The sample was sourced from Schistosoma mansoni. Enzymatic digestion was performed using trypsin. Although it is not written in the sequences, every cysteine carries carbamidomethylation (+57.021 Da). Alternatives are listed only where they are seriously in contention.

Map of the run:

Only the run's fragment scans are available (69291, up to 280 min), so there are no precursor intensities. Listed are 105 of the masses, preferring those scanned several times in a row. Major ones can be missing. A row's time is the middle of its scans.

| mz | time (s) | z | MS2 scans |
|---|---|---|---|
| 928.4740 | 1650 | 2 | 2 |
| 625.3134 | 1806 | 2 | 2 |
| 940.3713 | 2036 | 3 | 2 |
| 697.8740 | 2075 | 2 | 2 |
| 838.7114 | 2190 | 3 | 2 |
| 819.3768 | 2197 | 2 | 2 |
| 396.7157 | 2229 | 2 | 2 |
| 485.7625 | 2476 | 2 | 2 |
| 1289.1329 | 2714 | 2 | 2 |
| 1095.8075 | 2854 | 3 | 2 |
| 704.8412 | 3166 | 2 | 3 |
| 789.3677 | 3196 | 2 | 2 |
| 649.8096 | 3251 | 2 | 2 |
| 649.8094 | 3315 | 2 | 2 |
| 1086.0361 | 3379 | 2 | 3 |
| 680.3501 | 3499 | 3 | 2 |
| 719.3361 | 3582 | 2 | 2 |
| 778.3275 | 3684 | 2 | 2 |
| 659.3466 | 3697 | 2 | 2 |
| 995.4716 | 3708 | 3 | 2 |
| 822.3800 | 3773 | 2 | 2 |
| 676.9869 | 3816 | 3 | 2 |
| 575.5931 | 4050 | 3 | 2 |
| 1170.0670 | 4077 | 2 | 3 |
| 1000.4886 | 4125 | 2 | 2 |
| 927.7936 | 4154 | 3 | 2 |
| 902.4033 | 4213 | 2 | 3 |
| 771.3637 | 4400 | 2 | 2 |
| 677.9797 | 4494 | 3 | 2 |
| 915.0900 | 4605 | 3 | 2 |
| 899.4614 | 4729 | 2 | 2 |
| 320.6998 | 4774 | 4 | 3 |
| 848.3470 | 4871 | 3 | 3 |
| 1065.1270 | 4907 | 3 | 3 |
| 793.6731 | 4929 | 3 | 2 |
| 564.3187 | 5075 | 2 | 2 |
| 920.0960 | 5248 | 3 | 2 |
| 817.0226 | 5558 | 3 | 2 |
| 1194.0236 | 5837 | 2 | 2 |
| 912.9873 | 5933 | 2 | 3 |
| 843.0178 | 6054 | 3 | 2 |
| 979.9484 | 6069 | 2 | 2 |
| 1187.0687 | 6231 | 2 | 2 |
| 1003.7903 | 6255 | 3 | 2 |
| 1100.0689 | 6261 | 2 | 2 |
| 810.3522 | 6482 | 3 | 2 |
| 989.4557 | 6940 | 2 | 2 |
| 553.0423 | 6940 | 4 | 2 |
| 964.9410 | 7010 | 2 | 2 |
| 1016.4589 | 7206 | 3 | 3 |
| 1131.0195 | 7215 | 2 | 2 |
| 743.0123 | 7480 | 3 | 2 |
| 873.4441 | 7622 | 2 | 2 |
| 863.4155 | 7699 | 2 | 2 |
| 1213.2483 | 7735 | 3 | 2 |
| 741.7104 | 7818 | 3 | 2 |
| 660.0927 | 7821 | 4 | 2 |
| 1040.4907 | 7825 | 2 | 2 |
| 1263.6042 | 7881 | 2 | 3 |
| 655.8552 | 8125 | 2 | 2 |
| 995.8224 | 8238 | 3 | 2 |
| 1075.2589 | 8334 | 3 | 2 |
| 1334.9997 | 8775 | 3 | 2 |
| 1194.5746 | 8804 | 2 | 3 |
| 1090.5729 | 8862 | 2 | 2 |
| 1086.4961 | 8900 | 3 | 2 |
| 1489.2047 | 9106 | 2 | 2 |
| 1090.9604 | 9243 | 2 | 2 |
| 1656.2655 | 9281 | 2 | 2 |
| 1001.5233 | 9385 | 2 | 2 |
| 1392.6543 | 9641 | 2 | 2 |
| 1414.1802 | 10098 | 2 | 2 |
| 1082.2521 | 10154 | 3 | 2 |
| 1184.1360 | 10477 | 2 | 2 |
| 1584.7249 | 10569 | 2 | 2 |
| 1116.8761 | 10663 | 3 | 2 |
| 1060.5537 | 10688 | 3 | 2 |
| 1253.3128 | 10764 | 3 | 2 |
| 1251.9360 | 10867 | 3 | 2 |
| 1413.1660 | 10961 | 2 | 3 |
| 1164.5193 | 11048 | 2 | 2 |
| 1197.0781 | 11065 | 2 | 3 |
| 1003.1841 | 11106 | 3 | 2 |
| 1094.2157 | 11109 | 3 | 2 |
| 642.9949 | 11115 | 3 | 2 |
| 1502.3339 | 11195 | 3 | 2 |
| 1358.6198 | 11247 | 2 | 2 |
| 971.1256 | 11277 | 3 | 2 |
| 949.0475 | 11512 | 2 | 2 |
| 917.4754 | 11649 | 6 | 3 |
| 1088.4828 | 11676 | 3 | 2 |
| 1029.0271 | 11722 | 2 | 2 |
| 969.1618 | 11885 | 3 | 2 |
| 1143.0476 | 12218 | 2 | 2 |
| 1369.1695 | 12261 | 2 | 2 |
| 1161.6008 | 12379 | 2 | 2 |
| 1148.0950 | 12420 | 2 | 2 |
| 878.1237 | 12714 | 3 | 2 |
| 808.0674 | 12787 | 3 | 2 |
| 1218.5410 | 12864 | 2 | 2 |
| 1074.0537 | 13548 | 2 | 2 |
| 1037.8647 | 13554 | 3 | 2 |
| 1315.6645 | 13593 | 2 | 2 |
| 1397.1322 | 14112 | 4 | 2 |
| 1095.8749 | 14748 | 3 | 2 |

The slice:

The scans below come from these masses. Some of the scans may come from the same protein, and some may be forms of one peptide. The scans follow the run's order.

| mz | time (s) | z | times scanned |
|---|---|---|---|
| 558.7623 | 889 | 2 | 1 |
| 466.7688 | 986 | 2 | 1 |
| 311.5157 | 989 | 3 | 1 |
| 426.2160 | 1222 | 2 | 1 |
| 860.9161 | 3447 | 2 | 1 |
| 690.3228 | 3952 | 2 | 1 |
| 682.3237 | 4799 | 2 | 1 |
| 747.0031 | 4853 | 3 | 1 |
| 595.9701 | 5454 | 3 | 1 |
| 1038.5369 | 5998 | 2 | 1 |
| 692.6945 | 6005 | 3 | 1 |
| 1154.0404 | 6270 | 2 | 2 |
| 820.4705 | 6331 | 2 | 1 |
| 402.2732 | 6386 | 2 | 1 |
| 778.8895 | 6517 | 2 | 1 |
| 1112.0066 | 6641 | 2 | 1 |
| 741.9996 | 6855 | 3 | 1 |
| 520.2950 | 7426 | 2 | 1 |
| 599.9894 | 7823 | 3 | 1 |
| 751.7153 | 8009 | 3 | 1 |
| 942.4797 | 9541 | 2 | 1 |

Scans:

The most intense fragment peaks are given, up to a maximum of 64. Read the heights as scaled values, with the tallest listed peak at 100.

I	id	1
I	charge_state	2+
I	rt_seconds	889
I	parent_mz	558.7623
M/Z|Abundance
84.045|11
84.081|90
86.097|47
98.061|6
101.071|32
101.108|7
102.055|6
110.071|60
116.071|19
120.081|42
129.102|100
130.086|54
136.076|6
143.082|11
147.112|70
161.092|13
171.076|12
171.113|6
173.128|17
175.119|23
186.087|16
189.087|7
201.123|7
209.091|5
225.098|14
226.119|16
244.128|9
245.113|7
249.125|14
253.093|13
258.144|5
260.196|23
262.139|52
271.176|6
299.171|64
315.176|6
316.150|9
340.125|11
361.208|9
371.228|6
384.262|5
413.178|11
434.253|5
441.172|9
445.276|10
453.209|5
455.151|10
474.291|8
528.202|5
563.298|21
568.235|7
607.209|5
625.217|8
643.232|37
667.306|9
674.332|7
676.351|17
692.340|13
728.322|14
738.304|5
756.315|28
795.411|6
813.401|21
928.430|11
Assigned peaks: 147.11 is y1 +K; 262.14 is y2 +D; 361.21 is y3 +V; 474.29 is y4 +L; 676.35 is y6 +SD; 813.40 is y7 +H; 928.43 is y8 +D; 189.09 is b2 +ST; 441.17 is b4 +DH; 528.20 is b5 +S; 643.23 is b6 +D; 756.32 is b7 +L; 129.10 is y1-H2O; 130.09 is y1-NH3; 244.13 is y2-H2O; 245.11 is y2-NH3; 171.08 is b2-H2O; 625.22 is b6-H2O; 738.30 is b7-H2O; 161.09 is a2; 413.18 is a4; 728.32 is a7; 225.10 is int. HS; 253.09 is int. DH; 316.15 is int. SDL; 340.13 is int. DHS; 453.21 is int. HSDL; 455.15 is int. DHSD; 84.08 is immonium K-NH3; 86.10 is immonium L/I; 101.11 is immonium K; 110.07 is immonium H
Best match: STDHSDLVDK
How sure: firm, 99%
From: Protein disulfide-isomerase (G4LYC3)

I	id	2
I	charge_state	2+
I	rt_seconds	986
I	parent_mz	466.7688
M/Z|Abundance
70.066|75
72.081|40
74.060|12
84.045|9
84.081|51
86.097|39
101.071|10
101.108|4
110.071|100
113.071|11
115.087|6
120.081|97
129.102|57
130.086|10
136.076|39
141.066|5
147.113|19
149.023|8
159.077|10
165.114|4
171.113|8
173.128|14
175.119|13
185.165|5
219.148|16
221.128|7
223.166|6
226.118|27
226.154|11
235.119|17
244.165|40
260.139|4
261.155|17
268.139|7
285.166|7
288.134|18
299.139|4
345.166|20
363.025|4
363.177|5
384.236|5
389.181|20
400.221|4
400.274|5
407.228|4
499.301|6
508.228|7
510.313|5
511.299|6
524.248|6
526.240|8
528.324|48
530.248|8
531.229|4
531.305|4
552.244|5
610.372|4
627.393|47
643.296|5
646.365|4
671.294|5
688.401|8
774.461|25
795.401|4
Assigned peaks: 147.11 is y1 +K; 244.17 is y2 +P; 528.32 is y4 +QR; 627.39 is y5 +V; 774.46 is y6 +F; 159.08 is b2 +GT; 129.10 is y1-H2O; 130.09 is y1-NH3; 226.15 is y2-H2O; 510.31 is y4-H2O; 511.30 is y4-NH3; 610.37 is y5-NH3; 141.07 is b2-H2O; 288.13 is b3-H2O; 285.17 is int. QR; 384.24 is int. VQR; 531.31 is int. FVQR; 70.07 is immonium P; 72.08 is immonium V; 74.06 is immonium T; 84.05 is immonium Q-NH3; 84.08 is immonium K-NH3; 101.07 is immonium Q; 101.11 is immonium K; 120.08 is immonium F
Best match: GTFVQRPK
How sure: firm, 99%
From: Putative small nuclear ribonucleoprotein U1a,U2b (G4VK63)
Looks chimeric with: HPQYYPK (2+, m/z 466.73): 235.12 is b2; 363.18 is b3; 407.23 is y3; 526.24 is b4; 795.40 is y6

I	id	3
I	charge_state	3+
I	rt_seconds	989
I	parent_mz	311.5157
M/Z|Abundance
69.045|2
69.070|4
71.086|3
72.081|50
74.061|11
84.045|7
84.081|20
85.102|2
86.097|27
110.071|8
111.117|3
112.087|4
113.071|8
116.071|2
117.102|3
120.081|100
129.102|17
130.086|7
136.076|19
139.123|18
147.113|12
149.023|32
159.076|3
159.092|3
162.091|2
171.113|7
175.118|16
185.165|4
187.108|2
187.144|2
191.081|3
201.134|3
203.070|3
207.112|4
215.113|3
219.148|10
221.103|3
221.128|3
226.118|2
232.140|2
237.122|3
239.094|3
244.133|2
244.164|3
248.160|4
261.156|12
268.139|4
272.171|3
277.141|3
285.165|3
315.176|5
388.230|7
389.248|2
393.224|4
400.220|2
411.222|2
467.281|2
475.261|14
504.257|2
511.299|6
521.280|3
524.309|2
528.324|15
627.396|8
Same neutral mass as scan 2, in a different charge state and at about the same time. Shared peaks include that scan's b2, y1, y2, y4 and y5.
Assigned peaks: 147.11 is y1 +K; 74.06 is y1²⁺; 244.16 is y2 +P; 528.32 is y4 +QR; 627.40 is y5 +V; 159.08 is b2 +GT; 129.10 is y1-H2O; 130.09 is y1-NH3; 511.30 is y4-NH3; 72.08 is immonium V; 84.05 is immonium Q-NH3; 84.08 is immonium K-NH3; 112.09 is immonium R-NH3; 120.08 is immonium F
Best match: GTFVQRPK
How sure: good, 95%
From: Putative small nuclear ribonucleoprotein U1a,U2b (G4VK63)

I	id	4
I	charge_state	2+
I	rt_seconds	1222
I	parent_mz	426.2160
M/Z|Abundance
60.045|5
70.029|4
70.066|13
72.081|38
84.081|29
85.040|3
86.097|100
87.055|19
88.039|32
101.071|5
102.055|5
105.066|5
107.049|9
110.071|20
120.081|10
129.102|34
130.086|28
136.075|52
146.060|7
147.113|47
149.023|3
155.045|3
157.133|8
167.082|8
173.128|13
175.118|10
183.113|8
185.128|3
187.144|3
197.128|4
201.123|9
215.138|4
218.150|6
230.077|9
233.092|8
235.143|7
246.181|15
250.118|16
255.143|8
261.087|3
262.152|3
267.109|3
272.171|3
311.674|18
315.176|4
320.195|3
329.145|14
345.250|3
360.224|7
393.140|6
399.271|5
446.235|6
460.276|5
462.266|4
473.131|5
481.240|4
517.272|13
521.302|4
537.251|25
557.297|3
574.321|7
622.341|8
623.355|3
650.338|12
Assigned peaks: 147.11 is y1 +K; 246.18 is y2 +V; 345.25 is y3 +V; 460.28 is y4 +D; 574.32 is y5 +N; 129.10 is y1-H2O; 130.09 is y1-NH3; 557.30 is y5-NH3; 261.09 is b2-NH3; 87.06 is a1; 250.12 is a2; 329.15 is int. NDV; 393.14 is int. YND; 72.08 is immonium V; 84.08 is immonium K-NH3; 88.04 is immonium D; 136.08 is immonium Y
Best match: NYNDVVK
How sure: firm, 99%
From: Protein disulfide-isomerase (G4LYC3)

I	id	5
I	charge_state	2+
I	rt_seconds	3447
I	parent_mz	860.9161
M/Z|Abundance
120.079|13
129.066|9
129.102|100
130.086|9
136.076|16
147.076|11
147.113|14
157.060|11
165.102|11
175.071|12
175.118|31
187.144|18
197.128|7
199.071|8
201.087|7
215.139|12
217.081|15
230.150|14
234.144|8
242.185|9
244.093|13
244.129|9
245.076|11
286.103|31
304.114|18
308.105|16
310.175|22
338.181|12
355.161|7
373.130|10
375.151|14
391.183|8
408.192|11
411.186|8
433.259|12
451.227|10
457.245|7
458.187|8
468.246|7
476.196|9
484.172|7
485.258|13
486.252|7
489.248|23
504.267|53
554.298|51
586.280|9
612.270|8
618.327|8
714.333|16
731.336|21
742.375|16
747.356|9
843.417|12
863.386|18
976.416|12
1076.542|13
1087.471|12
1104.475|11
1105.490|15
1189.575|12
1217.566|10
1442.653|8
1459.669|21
Assigned peaks: 504.27 is y4; 175.07 is b2 +SS; 304.11 is b3 +E; 375.15 is b4 +A; 476.20 is b5 +T; 976.42 is b9; 1104.48 is b10 +Q; 1217.57 is b11 +I; 486.25 is y4-H2O; 843.42 is y7-NH3; 157.06 is b2-H2O; 286.10 is b3-H2O; 458.19 is b5-H2O; 586.28 is b6-H2O; 147.08 is a2; 1189.58 is a11
Best match: SSEATKQEDQIKDEL
How sure: firm, 99%
From: Protein disulfide-isomerase (G4LYC3)

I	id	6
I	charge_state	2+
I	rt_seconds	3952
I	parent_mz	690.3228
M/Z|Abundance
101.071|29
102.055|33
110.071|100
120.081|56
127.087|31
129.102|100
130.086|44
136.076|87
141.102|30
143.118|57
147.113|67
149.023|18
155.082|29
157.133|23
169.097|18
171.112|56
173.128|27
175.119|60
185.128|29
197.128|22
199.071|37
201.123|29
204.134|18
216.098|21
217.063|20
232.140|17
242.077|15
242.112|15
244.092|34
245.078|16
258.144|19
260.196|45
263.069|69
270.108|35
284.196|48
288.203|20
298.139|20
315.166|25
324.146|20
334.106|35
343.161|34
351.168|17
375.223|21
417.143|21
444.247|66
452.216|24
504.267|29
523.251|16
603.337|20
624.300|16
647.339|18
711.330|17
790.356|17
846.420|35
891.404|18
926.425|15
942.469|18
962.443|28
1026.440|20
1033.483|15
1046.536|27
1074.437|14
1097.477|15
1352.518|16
Assigned peaks: 147.11 is y1 +K; 260.20 is y2 +L; 375.22 is y3 +D; 504.27 is y4 +E; 603.34 is y5 +V; 846.42 is y7 +NE; 1046.54 is y9 +TV; 263.07 is b2 +M(+15.99)D; 334.11 is b3 +A; 129.10 is y1-H2O; 130.09 is y1-NH3; 199.07 is b2-CH4SO; 270.11 is b3-CH4SO; 417.14 is b4-H2O; 315.17 is int. TVN; 343.16 is int. VNE; 102.06 is immonium E
Best match: M(+15.99)DATVNEVEDLK
How sure: firm, 99%
From: Protein disulfide-isomerase (G4LYC3)
Looks chimeric with: GILAADESTATM(+15.99)GK (2+, m/z 690.84): 171.11 is b2; 204.13 is y2; 284.20 is b3; 351.17 is y3; 452.22 is y4; 523.25 is y5; 624.30 is y6; 711.33 is y7; 1026.44 is y10; 1097.48 is y11

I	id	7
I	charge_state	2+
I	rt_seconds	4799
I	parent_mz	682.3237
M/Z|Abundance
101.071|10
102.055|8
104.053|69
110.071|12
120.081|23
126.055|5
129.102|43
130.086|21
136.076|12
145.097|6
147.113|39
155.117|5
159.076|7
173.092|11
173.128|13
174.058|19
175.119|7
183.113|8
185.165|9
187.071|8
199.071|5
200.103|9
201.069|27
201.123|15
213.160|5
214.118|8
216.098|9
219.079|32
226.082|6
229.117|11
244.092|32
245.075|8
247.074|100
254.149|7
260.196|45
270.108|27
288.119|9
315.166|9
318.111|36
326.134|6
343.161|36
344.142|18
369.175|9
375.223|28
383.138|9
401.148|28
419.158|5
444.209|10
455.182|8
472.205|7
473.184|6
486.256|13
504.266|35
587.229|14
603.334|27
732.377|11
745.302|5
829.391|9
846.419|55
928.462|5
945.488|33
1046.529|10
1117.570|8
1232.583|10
Compared with scan 6, this peptide measures about 16.00 Da lighter. Recurring here: that scan's y1, y2, y3, y4, y5, y7 and y9. Shifted by that mass: that scan's b2 to 247.07, b3 to 318.11.
Assigned peaks: 147.11 is y1 +K; 260.20 is y2 +L; 375.22 is y3 +D; 504.27 is y4 +E; 603.33 is y5 +V; 732.38 is y6 +E; 846.42 is y7 +N; 945.49 is y8 +V; 1046.53 is y9 +T; 1117.57 is y10 +A; 247.07 is b2 +MD; 318.11 is b3 +A; 419.16 is b4 +T; 129.10 is y1-H2O; 130.09 is y1-NH3; 486.26 is y4-H2O; 829.39 is y7-NH3; 928.46 is y8-NH3; 401.15 is b4-H2O; 219.08 is a2; 145.10 is int. AT-CO; 159.08 is int. DA-CO; 173.09 is int. AT; 173.13 is int. TV-CO; 183.11 is int. TV-H2O; 187.07 is int. DA; 201.12 is int. TV; 214.12 is int. VN; 216.10 is int. NE-CO; 226.08 is int. NE-H2O; 229.12 is int. EV; 244.09 is int. NE; 245.08 is int. ED; 270.11 is int. DAT-H2O; 288.12 is int. DAT; 315.17 is int. TVN; 326.13 is int. VED-H2O; 343.16 is int. VNE; 344.14 is int. VED; 444.21 is int. TVNE; 472.21 is int. NEVE; 473.18 is int. EVED; 102.06 is immonium E; 104.05 is immonium M
Best match: MDATVNEVEDLK
How sure: firm, 99%
From: Protein disulfide-isomerase (G4LYC3)

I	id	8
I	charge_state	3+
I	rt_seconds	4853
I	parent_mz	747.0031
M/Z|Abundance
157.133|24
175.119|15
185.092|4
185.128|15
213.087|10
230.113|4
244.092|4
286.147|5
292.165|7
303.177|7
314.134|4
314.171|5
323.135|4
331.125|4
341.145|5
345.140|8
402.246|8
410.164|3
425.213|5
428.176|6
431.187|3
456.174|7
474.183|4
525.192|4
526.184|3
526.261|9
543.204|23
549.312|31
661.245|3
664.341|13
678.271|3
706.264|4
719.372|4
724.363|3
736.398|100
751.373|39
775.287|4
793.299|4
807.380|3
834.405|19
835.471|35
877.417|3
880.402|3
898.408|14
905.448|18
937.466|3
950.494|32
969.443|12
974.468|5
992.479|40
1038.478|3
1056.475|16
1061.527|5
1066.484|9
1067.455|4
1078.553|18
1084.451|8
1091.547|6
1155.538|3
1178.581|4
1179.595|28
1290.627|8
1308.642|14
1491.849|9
Assigned peaks: 175.12 is y1 +R; 303.18 is y2 +Q; 402.25 is y3 +V; 549.31 is y4 +F; 664.34 is y5 +D; 751.37 is y6 +S; 898.41 is y7 +M(+15.99); 969.44 is y8 +A; 1056.48 is y9 +S; 1155.54 is y10 +V; 1038.48 is y18²⁺; 292.17 is b2 +YK; 1084.45 is b9; 286.15 is y2-NH3; 834.41 is y7-CH4SO; 880.40 is y7-H2O; 905.45 is y8-CH4SO; 992.48 is y9-CH4SO; 1091.55 is y10-CH4SO; 1178.58 is y11-CH4SO; 314.13 is int. PDT; 331.13 is int. DTN; 428.18 is int. PDTN; 543.20 is int. PDTND; 706.26 is int. PDTNDY
Best match: YKPDTNDYSVSAM(+15.99)SDFVQR
How sure: firm, 99%
From: Protein disulfide-isomerase (G4LYC3)

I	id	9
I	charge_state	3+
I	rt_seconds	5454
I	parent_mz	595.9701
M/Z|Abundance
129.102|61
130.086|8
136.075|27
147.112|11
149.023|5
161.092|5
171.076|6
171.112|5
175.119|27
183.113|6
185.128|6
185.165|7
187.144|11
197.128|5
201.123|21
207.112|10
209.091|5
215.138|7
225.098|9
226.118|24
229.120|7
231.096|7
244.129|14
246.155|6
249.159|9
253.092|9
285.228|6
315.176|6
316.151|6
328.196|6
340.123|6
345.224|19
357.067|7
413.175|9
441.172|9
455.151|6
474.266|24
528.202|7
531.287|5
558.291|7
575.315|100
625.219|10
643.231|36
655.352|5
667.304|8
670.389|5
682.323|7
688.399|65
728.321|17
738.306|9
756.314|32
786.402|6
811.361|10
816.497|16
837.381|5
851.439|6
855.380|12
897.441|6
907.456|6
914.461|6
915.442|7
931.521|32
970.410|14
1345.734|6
Compared with scan 1, this peptide measures about 669.38 Da heavier. Recurring here: scan 1's b4, b5, b6 and b7. Shifted by that mass: scan 1's y1 to 816.50 (y7 here), y2 to 931.52 (y8 here), y6 to 1345.73 (y12 here).
Assigned peaks: 175.12 is y1 +R; 246.16 is y2 +A; 345.22 is y3 +V; 474.27 is y4 +E; 575.32 is y5 +T; 688.40 is y6 +L; 816.50 is y7 +K; 931.52 is y8 +D; 1345.73 is y12; 441.17 is b4; 528.20 is b5 +S; 643.23 is b6 +D; 756.31 is b7 +L; 855.38 is b8 +V; 970.41 is b9 +D; 328.20 is y3-NH3; 558.29 is y5-NH3; 670.39 is y6-H2O; 171.08 is b2-H2O; 625.22 is b6-H2O; 738.31 is b7-H2O; 837.38 is b8-H2O; 161.09 is a2; 413.18 is a4; 728.32 is a7; 171.11 is int. VA; 187.14 is int. LT-CO; 197.13 is int. LT-H2O; 201.12 is int. DL-CO; 215.14 is int. LT; 225.10 is int. HS; 229.12 is int. DL; 231.10 is int. TE; 244.13 is int. DK; 253.09 is int. DH; 316.15 is int. SDL; 340.12 is int. DHS; 455.15 is int. DHSD
Best match: STDHSDLVDKLTEVAR
How sure: firm, 99%
From: Protein disulfide-isomerase (G4LYC3)

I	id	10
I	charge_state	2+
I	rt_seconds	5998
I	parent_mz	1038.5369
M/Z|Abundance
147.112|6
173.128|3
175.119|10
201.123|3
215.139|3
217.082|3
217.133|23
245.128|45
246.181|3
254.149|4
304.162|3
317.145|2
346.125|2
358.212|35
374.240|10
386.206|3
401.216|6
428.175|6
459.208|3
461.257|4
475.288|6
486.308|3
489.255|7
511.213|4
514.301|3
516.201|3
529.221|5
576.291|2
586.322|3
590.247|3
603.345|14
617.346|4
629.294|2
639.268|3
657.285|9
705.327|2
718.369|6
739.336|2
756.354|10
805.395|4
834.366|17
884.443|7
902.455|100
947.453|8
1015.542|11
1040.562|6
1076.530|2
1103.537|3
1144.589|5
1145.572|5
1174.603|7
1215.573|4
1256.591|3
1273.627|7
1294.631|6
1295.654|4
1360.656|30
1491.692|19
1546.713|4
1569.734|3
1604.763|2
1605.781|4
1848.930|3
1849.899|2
Assigned peaks: 147.11 is y1 +K; 246.18 is y2 +V; 374.24 is y4 +GA; 475.29 is y5 +T; 603.35 is y6 +Q; 718.37 is y7 +D; 805.40 is y8 +S; 902.46 is y9 +P; 1015.54 is y10 +I; 1144.59 is y11 +E; 1273.63 is y12 +E; 1360.66 is y13 +S; 1491.69 is y14 +M; 1604.76 is y15 +L; 1848.93 is y17 +PF; 1174.60 is b10; 586.32 is y6-NH3; 884.44 is y9-H2O; 1256.59 is y12-NH3; 217.08 is int. SE; 217.13 is int. PF-CO; 245.13 is int. PF; 346.13 is int. SEE; 358.21 is int. PFL; 428.18 is int. PSDQ; 459.21 is int. SEEI; 486.31 is int. KPFL; 489.26 is int. PFLM; 529.22 is int. PSDQT; 705.33 is int. PFLMSE
Best match: VKPFLMSEEIPSDQTGAVK
How sure: firm, 99%
From: Protein disulfide-isomerase (G4LYC3)

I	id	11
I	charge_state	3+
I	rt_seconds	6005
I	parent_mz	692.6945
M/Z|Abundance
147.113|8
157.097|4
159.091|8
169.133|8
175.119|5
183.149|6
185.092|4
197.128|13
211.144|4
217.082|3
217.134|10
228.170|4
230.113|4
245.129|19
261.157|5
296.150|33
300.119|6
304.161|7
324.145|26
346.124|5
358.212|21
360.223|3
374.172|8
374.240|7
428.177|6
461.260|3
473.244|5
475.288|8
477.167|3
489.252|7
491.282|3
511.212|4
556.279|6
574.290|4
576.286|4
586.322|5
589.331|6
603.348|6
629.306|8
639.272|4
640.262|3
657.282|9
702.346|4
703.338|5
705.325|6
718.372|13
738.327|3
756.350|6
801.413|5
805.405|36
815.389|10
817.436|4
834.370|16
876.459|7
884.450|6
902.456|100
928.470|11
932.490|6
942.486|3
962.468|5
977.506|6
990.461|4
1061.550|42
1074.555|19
The same neutral mass as scan 10, in a different charge state and at about the same time. The peaks in common include that scan's y1, y4, y5, y6, y7, y8 and y9.
Assigned peaks: 147.11 is y1 +K; 374.24 is y4 +GAV; 475.29 is y5 +T; 603.35 is y6 +Q; 718.37 is y7 +D; 805.41 is y8 +S; 902.46 is y9 +P; 228.17 is b2 +VK; 932.49 is b8; 586.32 is y6-NH3; 884.45 is y9-H2O; 211.14 is b2-NH3; 230.11 is int. TGA; 300.12 is int. PSD; 346.12 is int. SEE; 358.21 is int. PFL; 428.18 is int. PSDQ; 477.17 is int. MSEE; 489.25 is int. PFLM; 576.29 is int. PFLMS; 705.33 is int. PFLMSE
Best match: VKPFLMSEEIPSDQTGAVK
How sure: firm, 99%
From: Protein disulfide-isomerase (G4LYC3)

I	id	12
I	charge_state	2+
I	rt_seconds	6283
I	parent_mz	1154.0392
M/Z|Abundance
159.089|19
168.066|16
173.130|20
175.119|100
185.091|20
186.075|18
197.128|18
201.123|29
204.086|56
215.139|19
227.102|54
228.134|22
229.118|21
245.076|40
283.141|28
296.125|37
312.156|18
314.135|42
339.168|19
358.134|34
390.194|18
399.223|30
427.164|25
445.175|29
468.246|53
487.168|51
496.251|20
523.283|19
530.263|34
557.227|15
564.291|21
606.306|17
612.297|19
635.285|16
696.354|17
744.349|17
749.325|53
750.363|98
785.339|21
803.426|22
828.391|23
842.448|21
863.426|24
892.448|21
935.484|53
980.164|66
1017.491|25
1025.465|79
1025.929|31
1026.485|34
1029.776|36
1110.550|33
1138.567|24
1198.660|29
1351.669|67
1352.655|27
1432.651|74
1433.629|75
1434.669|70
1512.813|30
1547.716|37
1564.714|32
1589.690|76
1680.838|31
Assigned peaks: 390.19 is y3 +NEK; 635.29 is y5 +NM; 749.33 is y6 +N; 1025.47 is y8 +YI; 1138.57 is y9 +I; 1564.71 is y13; 445.18 is b4; 1547.72 is y13-NH3; 427.16 is b4-H2O
Best match: MPESIGQPNNTIYINNMNEK
How sure: good, 90%
From: Putative small nuclear ribonucleoprotein U1a,U2b (G4VK63)

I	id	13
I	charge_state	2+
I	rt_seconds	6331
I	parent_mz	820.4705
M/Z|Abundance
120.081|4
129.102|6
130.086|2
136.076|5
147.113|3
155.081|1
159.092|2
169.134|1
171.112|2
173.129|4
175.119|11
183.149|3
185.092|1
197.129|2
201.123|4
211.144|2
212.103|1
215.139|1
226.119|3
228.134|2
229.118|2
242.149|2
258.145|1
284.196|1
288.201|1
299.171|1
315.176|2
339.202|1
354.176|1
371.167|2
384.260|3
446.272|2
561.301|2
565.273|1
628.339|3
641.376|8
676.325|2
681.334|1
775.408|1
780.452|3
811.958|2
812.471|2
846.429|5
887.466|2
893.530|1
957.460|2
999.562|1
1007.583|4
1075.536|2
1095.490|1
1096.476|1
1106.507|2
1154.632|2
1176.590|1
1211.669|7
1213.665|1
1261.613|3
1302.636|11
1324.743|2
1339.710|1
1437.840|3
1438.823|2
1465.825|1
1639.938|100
Assigned peaks: 175.12 is y1 +R; 288.20 is y2 +I; 641.38 is y6; 171.11 is b2 +LG; 284.20 is b3 +L; 999.56 is b9; 1465.83 is b14; 780.45 is y7-NH3; 893.53 is y8-NH3; 1007.58 is y9-NH3; 1154.63 is y10-NH3; 1211.67 is y11-NH3; 1339.71 is y12-NH3; 811.96 is p-NH3²⁺; 1639.94 is p; 120.08 is immonium F
Best match: LGLQGFNIRPGQAIR
How sure: good, 90%
From: Putative small nuclear ribonucleoprotein U1a,U2b (G4VK63)

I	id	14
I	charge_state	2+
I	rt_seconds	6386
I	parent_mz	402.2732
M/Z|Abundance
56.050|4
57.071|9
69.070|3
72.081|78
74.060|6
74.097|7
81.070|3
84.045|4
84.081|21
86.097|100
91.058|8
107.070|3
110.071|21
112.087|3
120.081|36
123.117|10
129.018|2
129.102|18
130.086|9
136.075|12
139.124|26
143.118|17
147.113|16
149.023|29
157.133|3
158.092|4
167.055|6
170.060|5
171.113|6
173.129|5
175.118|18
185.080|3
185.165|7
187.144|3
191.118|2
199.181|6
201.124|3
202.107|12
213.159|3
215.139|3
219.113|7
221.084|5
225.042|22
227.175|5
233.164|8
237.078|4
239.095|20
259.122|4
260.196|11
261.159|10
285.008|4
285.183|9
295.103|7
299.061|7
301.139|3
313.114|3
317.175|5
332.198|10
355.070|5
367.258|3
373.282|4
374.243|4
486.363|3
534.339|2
Assigned peaks: 147.11 is y1 +K; 260.20 is y2 +L; 373.28 is y3 +L; 486.36 is y4 +L; 171.11 is b2 +VA; 129.10 is y1-H2O; 130.09 is y1-NH3; 143.12 is a2; 332.20 is int. AFL; 374.24 is int. FLL; 72.08 is immonium V; 84.08 is immonium K-NH3; 86.10 is immonium L/I; 120.08 is immonium F
Best match: VAFLLLK
How sure: good, 95%
From: 28S ribosomal protein S24 (A0A3Q0KHA9)

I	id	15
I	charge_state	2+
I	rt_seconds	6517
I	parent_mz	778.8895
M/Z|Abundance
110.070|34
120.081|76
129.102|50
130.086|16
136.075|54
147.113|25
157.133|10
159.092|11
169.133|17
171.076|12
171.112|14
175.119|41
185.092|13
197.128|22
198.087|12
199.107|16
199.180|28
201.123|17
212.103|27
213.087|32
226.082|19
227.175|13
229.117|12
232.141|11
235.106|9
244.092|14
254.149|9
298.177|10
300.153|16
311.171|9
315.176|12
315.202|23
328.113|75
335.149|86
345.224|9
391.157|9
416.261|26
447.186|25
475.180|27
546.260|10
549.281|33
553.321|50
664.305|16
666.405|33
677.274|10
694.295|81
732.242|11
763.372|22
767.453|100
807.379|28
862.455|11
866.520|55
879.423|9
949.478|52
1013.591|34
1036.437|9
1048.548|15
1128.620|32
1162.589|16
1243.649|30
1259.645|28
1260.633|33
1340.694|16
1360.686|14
Assigned peaks: 175.12 is y1 +R; 232.14 is y2 +G; 345.22 is y3 +L; 416.26 is y4 +A; 553.32 is y5 +H; 666.41 is y6 +L; 767.45 is y7 +T; 866.52 is y8 +V; 1013.59 is y9 +F; 1128.62 is y10 +D; 1243.65 is y11 +D; 1340.69 is y12 +P; 328.11 is int. DPD; 475.18 is int. PDDF; 110.07 is immonium H; 120.08 is immonium F
Best match: TDPDDFVTLHALGR
How sure: firm, 99%
From: Regulator of microtubule dynamics protein 1 (A0A3Q0KIZ5)

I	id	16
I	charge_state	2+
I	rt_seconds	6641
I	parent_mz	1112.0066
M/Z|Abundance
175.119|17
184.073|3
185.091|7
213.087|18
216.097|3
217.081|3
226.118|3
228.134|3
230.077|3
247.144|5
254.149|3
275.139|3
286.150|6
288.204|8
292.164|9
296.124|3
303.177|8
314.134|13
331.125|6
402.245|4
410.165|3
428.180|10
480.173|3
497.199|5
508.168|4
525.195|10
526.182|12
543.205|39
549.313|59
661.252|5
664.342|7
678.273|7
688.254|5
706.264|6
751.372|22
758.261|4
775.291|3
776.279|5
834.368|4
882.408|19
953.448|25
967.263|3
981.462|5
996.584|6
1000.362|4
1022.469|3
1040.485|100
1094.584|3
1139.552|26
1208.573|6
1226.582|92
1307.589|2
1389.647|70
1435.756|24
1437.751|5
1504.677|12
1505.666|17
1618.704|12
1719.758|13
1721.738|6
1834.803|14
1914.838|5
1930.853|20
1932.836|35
Compared with scan 8, the neutral mass is about 15.99 Da lighter. Shared peaks include scan 8's b2, y1, y2, y3, y4, y5 and y6. Shifted by that mass: that scan's y7 to 882.41, y8 to 953.45, y9 to 1040.49, y10 to 1139.55.
Assigned peaks: 175.12 is y1 +R; 303.18 is y2 +Q; 402.25 is y3 +V; 549.31 is y4 +F; 664.34 is y5 +D; 751.37 is y6 +S; 882.41 is y7 +M; 953.45 is y8 +A; 1040.49 is y9 +S; 1139.55 is y10 +V; 1226.58 is y11 +S; 1389.65 is y12 +Y; 1504.68 is y13 +D; 1618.70 is y14 +N; 1719.76 is y15 +T; 1834.80 is y16 +D; 292.16 is b2 +YK; 834.37 is b7; 286.15 is y2-NH3; 1022.47 is y9-H2O; 1208.57 is y11-H2O; 1914.84 is y17-NH3; 275.14 is b2-NH3; 185.09 is int. PD-CO; 213.09 is int. PD; 216.10 is int. TN; 217.08 is int. DT; 228.13 is int. VQ; 230.08 is int. ND; 247.14 is int. FV; 296.12 is int. PDT-H2O; 314.13 is int. PDT; 331.13 is int. DTN; 428.18 is int. PDTN; 480.17 is int. NDYS; 543.21 is int. PDTND; 706.26 is int. PDTNDY
Best match: YKPDTNDYSVSAMSDFVQR
How sure: firm, 99%
From: Protein disulfide-isomerase (G4LYC3)

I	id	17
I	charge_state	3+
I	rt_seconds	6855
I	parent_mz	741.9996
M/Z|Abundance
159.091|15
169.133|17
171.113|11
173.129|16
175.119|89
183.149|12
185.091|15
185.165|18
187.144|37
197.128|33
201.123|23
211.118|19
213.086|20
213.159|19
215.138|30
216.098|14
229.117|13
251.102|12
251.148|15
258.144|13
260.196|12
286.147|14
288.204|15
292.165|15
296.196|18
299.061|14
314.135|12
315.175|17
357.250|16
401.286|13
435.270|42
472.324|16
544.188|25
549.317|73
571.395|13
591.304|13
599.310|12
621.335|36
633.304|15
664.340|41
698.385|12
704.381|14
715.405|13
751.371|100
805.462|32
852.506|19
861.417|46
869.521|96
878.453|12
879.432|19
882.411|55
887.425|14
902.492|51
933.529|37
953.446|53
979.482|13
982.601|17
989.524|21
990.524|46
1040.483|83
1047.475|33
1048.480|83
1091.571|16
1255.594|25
Against scan 16, the neutral mass is about 0.98 Da heavier. Shared peaks include scan 16's b2, y1, y4, y5, y6, y7, y8 and y9.
Assigned peaks: 175.12 is y1 +R; 549.32 is y4 +FVQ; 664.34 is y5 +D; 751.37 is y6 +S; 882.41 is y7 +M; 953.45 is y8 +A; 1040.48 is y9 +S; 292.17 is b2 +YK; 286.15 is y2-NH3; 258.14 is int. VSA; 314.14 is int. PDT; 544.19 is int. PDTN(+0.98)D
Best match: YKPDTN(+0.98)DYSVSAMSDFVQR
How sure: fair, 70%
Close rivals: YKPDTNDYSVSAMSDFVQR as its M+1 isotope, speculative, 10%; other, speculative, 20%
From: Protein disulfide-isomerase (G4LYC3), if the peptide is right

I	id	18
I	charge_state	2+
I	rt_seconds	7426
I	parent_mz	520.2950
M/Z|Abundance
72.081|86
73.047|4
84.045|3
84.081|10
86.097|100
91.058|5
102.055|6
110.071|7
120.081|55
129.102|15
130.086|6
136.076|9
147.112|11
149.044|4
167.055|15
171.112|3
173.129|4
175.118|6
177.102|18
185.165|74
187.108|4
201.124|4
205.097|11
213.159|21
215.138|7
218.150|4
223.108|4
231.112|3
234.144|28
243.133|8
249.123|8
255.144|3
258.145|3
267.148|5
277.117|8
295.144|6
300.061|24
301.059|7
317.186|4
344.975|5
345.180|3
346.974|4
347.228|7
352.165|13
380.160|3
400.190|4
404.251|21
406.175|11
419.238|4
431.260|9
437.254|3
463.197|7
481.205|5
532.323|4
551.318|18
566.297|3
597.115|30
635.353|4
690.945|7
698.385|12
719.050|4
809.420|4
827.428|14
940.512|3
Assigned peaks: 147.11 is y1 +K; 234.14 is y2 +S; 347.23 is y3 +L; 404.25 is y4 +G; 551.32 is y5 +F; 698.39 is y6 +F; 827.43 is y7 +E; 940.51 is y8 +L; 213.16 is b2 +VL; 129.10 is y1-H2O; 130.09 is y1-NH3; 809.42 is y7-H2O; 185.17 is a2; 171.11 is int. GL; 173.13 is int. LS-CO; 177.10 is int. FG-CO; 201.12 is int. LS; 205.10 is int. FG; 215.14 is int. LE-CO; 243.13 is int. LE; 249.12 is int. EF-CO; 258.15 is int. GLS; 267.15 is int. FF-CO; 277.12 is int. EF; 295.14 is int. FF; 352.17 is int. FFG; 481.21 is int. EFFG; 72.08 is immonium V; 84.05 is immonium E-H2O; 84.08 is immonium K-NH3; 86.10 is immonium L/I; 102.06 is immonium E; 120.08 is immonium F
Best match: VLEFFGLSK
How sure: firm, 99%
From: Protein disulfide-isomerase (G4LYC3)

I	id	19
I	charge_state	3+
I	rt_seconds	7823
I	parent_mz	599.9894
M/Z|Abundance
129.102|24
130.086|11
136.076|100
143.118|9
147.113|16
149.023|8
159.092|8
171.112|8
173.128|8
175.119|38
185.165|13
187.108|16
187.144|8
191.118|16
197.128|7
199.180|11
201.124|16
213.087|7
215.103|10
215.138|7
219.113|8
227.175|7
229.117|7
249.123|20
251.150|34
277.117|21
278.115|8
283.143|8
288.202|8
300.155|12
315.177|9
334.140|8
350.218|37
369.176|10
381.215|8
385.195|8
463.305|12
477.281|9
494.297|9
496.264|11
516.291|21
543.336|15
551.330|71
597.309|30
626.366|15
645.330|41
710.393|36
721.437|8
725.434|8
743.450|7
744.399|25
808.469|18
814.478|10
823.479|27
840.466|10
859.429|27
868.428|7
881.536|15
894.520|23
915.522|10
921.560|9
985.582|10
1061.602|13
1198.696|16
Assigned peaks: 175.12 is y1 +R; 288.20 is y2 +L; 516.29 is y4 +NN; 645.33 is y5 +E; 744.40 is y6 +V; 859.43 is y7 +D; 251.15 is b2 +LH; 350.22 is b3 +V; 463.31 is b4 +I; 626.37 is b5 +Y; 725.43 is b6 +V; 840.47 is b7 +D; 136.08 is immonium Y
Best match: LHVIYVDVDVENNLR
How sure: firm, 99%
From: Protein disulfide-isomerase (G4LYC3)

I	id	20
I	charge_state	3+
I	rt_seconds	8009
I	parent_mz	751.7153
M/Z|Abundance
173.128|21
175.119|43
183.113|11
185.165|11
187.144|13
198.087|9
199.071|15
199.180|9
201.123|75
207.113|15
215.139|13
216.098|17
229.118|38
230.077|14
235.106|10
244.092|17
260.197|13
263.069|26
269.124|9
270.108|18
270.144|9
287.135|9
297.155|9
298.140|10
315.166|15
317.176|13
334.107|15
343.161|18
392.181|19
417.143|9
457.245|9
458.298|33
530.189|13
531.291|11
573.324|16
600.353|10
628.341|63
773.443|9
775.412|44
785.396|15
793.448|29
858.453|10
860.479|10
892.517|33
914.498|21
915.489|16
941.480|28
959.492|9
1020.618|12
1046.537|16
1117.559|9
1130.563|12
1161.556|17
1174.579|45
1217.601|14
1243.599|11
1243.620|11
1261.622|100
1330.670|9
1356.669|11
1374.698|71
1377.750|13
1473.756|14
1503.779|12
Relative to scan 6, the neutral mass is about 873.49 Da heavier. The peaks in common include that scan's b2, b3 and y2. Shifted by that mass: scan 6's y1 to 1020.62 (y9 here), y4 to 1377.75 (y12 here).
Assigned peaks: 260.20 is y2 +LK; 458.30 is y4 +PT; 793.45 is y7 +TSF; 892.52 is y8 +V; 1020.62 is y9 +K; 1377.75 is y12 +EDL; 263.07 is b2 +M(+15.99)D; 334.11 is b3 +A; 199.07 is b2-CH4SO; 270.11 is b3-CH4SO; 417.14 is b4-H2O
Best match: M(+15.99)DATVNEVEDLKVTSFPTLK
How sure: good, 90%
From: Protein disulfide-isomerase (G4LYC3)

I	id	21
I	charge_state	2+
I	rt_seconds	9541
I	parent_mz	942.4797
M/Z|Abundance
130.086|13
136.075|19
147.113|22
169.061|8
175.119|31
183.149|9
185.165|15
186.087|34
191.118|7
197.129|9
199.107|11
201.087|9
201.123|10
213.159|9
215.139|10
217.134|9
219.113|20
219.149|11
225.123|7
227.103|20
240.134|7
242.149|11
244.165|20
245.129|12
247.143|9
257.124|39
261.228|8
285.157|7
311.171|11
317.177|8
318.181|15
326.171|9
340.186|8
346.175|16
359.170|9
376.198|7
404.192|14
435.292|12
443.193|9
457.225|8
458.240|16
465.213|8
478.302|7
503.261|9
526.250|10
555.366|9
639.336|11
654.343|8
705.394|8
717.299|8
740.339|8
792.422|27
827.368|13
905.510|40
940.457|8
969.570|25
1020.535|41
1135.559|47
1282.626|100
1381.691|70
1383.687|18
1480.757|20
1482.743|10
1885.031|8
Assigned peaks: 175.12 is y1 +R; 705.39 is y7; 792.42 is y8 +S; 905.51 is y9 +I; 1020.54 is y10 +D; 1135.56 is y11 +D; 1282.63 is y12 +F; 1381.69 is y13 +V; 1480.76 is y14 +V; 186.09 is b2 +GQ; 257.12 is b3 +A; 404.19 is b4 +F; 503.26 is b5 +V; 169.06 is b2-NH3; 376.20 is a4; 191.12 is int. AF-CO; 201.12 is int. IS; 219.11 is int. AF; 219.15 is int. FV-CO; 247.14 is int. FV; 318.18 is int. AFV
Best match: GQAFVVFDDISSASTALR
How sure: firm, 99%
From: Putative small nuclear ribonucleoprotein U1a,U2b (G4VK63)

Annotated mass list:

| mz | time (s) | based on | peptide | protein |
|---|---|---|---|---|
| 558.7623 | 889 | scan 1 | STDHSDLVDK | Protein disulfide-isomerase (G4LYC3) |
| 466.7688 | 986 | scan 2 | GTFVQRPK | Putative small nuclear ribonucleoprotein U1a,U2b (G4VK63) |
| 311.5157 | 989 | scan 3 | GTFVQRPK | Putative small nuclear ribonucleoprotein U1a,U2b (G4VK63) |
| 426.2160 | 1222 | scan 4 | NYNDVVK | Protein disulfide-isomerase (G4LYC3) |
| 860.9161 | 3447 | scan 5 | SSEATKQEDQIKDEL | Protein disulfide-isomerase (G4LYC3) |
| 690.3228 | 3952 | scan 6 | M(+15.99)DATVNEVEDLK | Protein disulfide-isomerase (G4LYC3) |
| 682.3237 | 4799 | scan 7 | MDATVNEVEDLK | Protein disulfide-isomerase (G4LYC3) |
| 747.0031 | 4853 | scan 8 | YKPDTNDYSVSAM(+15.99)SDFVQR | Protein disulfide-isomerase (G4LYC3) |
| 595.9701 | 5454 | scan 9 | STDHSDLVDKLTEVAR | Protein disulfide-isomerase (G4LYC3) |
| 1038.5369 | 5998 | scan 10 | VKPFLMSEEIPSDQTGAVK | Protein disulfide-isomerase (G4LYC3) |
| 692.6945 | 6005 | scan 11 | VKPFLMSEEIPSDQTGAVK | Protein disulfide-isomerase (G4LYC3) |
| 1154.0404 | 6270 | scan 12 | MPESIGQPNNTIYINNMNEK | Putative small nuclear ribonucleoprotein U1a,U2b (G4VK63) |
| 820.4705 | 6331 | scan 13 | LGLQGFNIRPGQAIR | Putative small nuclear ribonucleoprotein U1a,U2b (G4VK63) |
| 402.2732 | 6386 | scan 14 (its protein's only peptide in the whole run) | VAFLLLK | 28S ribosomal protein S24 (A0A3Q0KHA9) (rests on one peptide) |
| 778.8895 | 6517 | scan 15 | TDPDDFVTLHALGR | Regulator of microtubule dynamics protein 1 (A0A3Q0KIZ5) |
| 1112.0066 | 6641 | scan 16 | YKPDTNDYSVSAMSDFVQR | Protein disulfide-isomerase (G4LYC3) |
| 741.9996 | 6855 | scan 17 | YKPDTN(+0.98)DYSVSAMSDFVQR (uncertain) | Protein disulfide-isomerase (G4LYC3), if the peptide is right |
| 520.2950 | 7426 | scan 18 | VLEFFGLSK | Protein disulfide-isomerase (G4LYC3) |
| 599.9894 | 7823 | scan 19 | LHVIYVDVDVENNLR | Protein disulfide-isomerase (G4LYC3) |
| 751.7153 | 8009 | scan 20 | M(+15.99)DATVNEVEDLKVTSFPTLK | Protein disulfide-isomerase (G4LYC3) |
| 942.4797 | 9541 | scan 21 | GQAFVVFDDISSASTALR | Putative small nuclear ribonucleoprotein U1a,U2b (G4VK63) |

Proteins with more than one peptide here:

- Scans 1, 4, 5, 6, 7, 8, 9, 10, 11, 16, 18, 19 and 20: 10 peptides of Protein disulfide-isomerase (G4LYC3). These scans cover residues 260-275, 281-304, 322-340, 346-364, 370-376, 418-437 and 468-482 of its 482 residues. Scan 17 may belong here too.
- Scans 2, 3, 12, 13 and 21: 4 peptides of Putative small nuclear ribonucleoprotein U1a,U2b (G4VK63). These scans cover residues 49-68, 101-118, 147-154 and 308-322 of its 328 residues.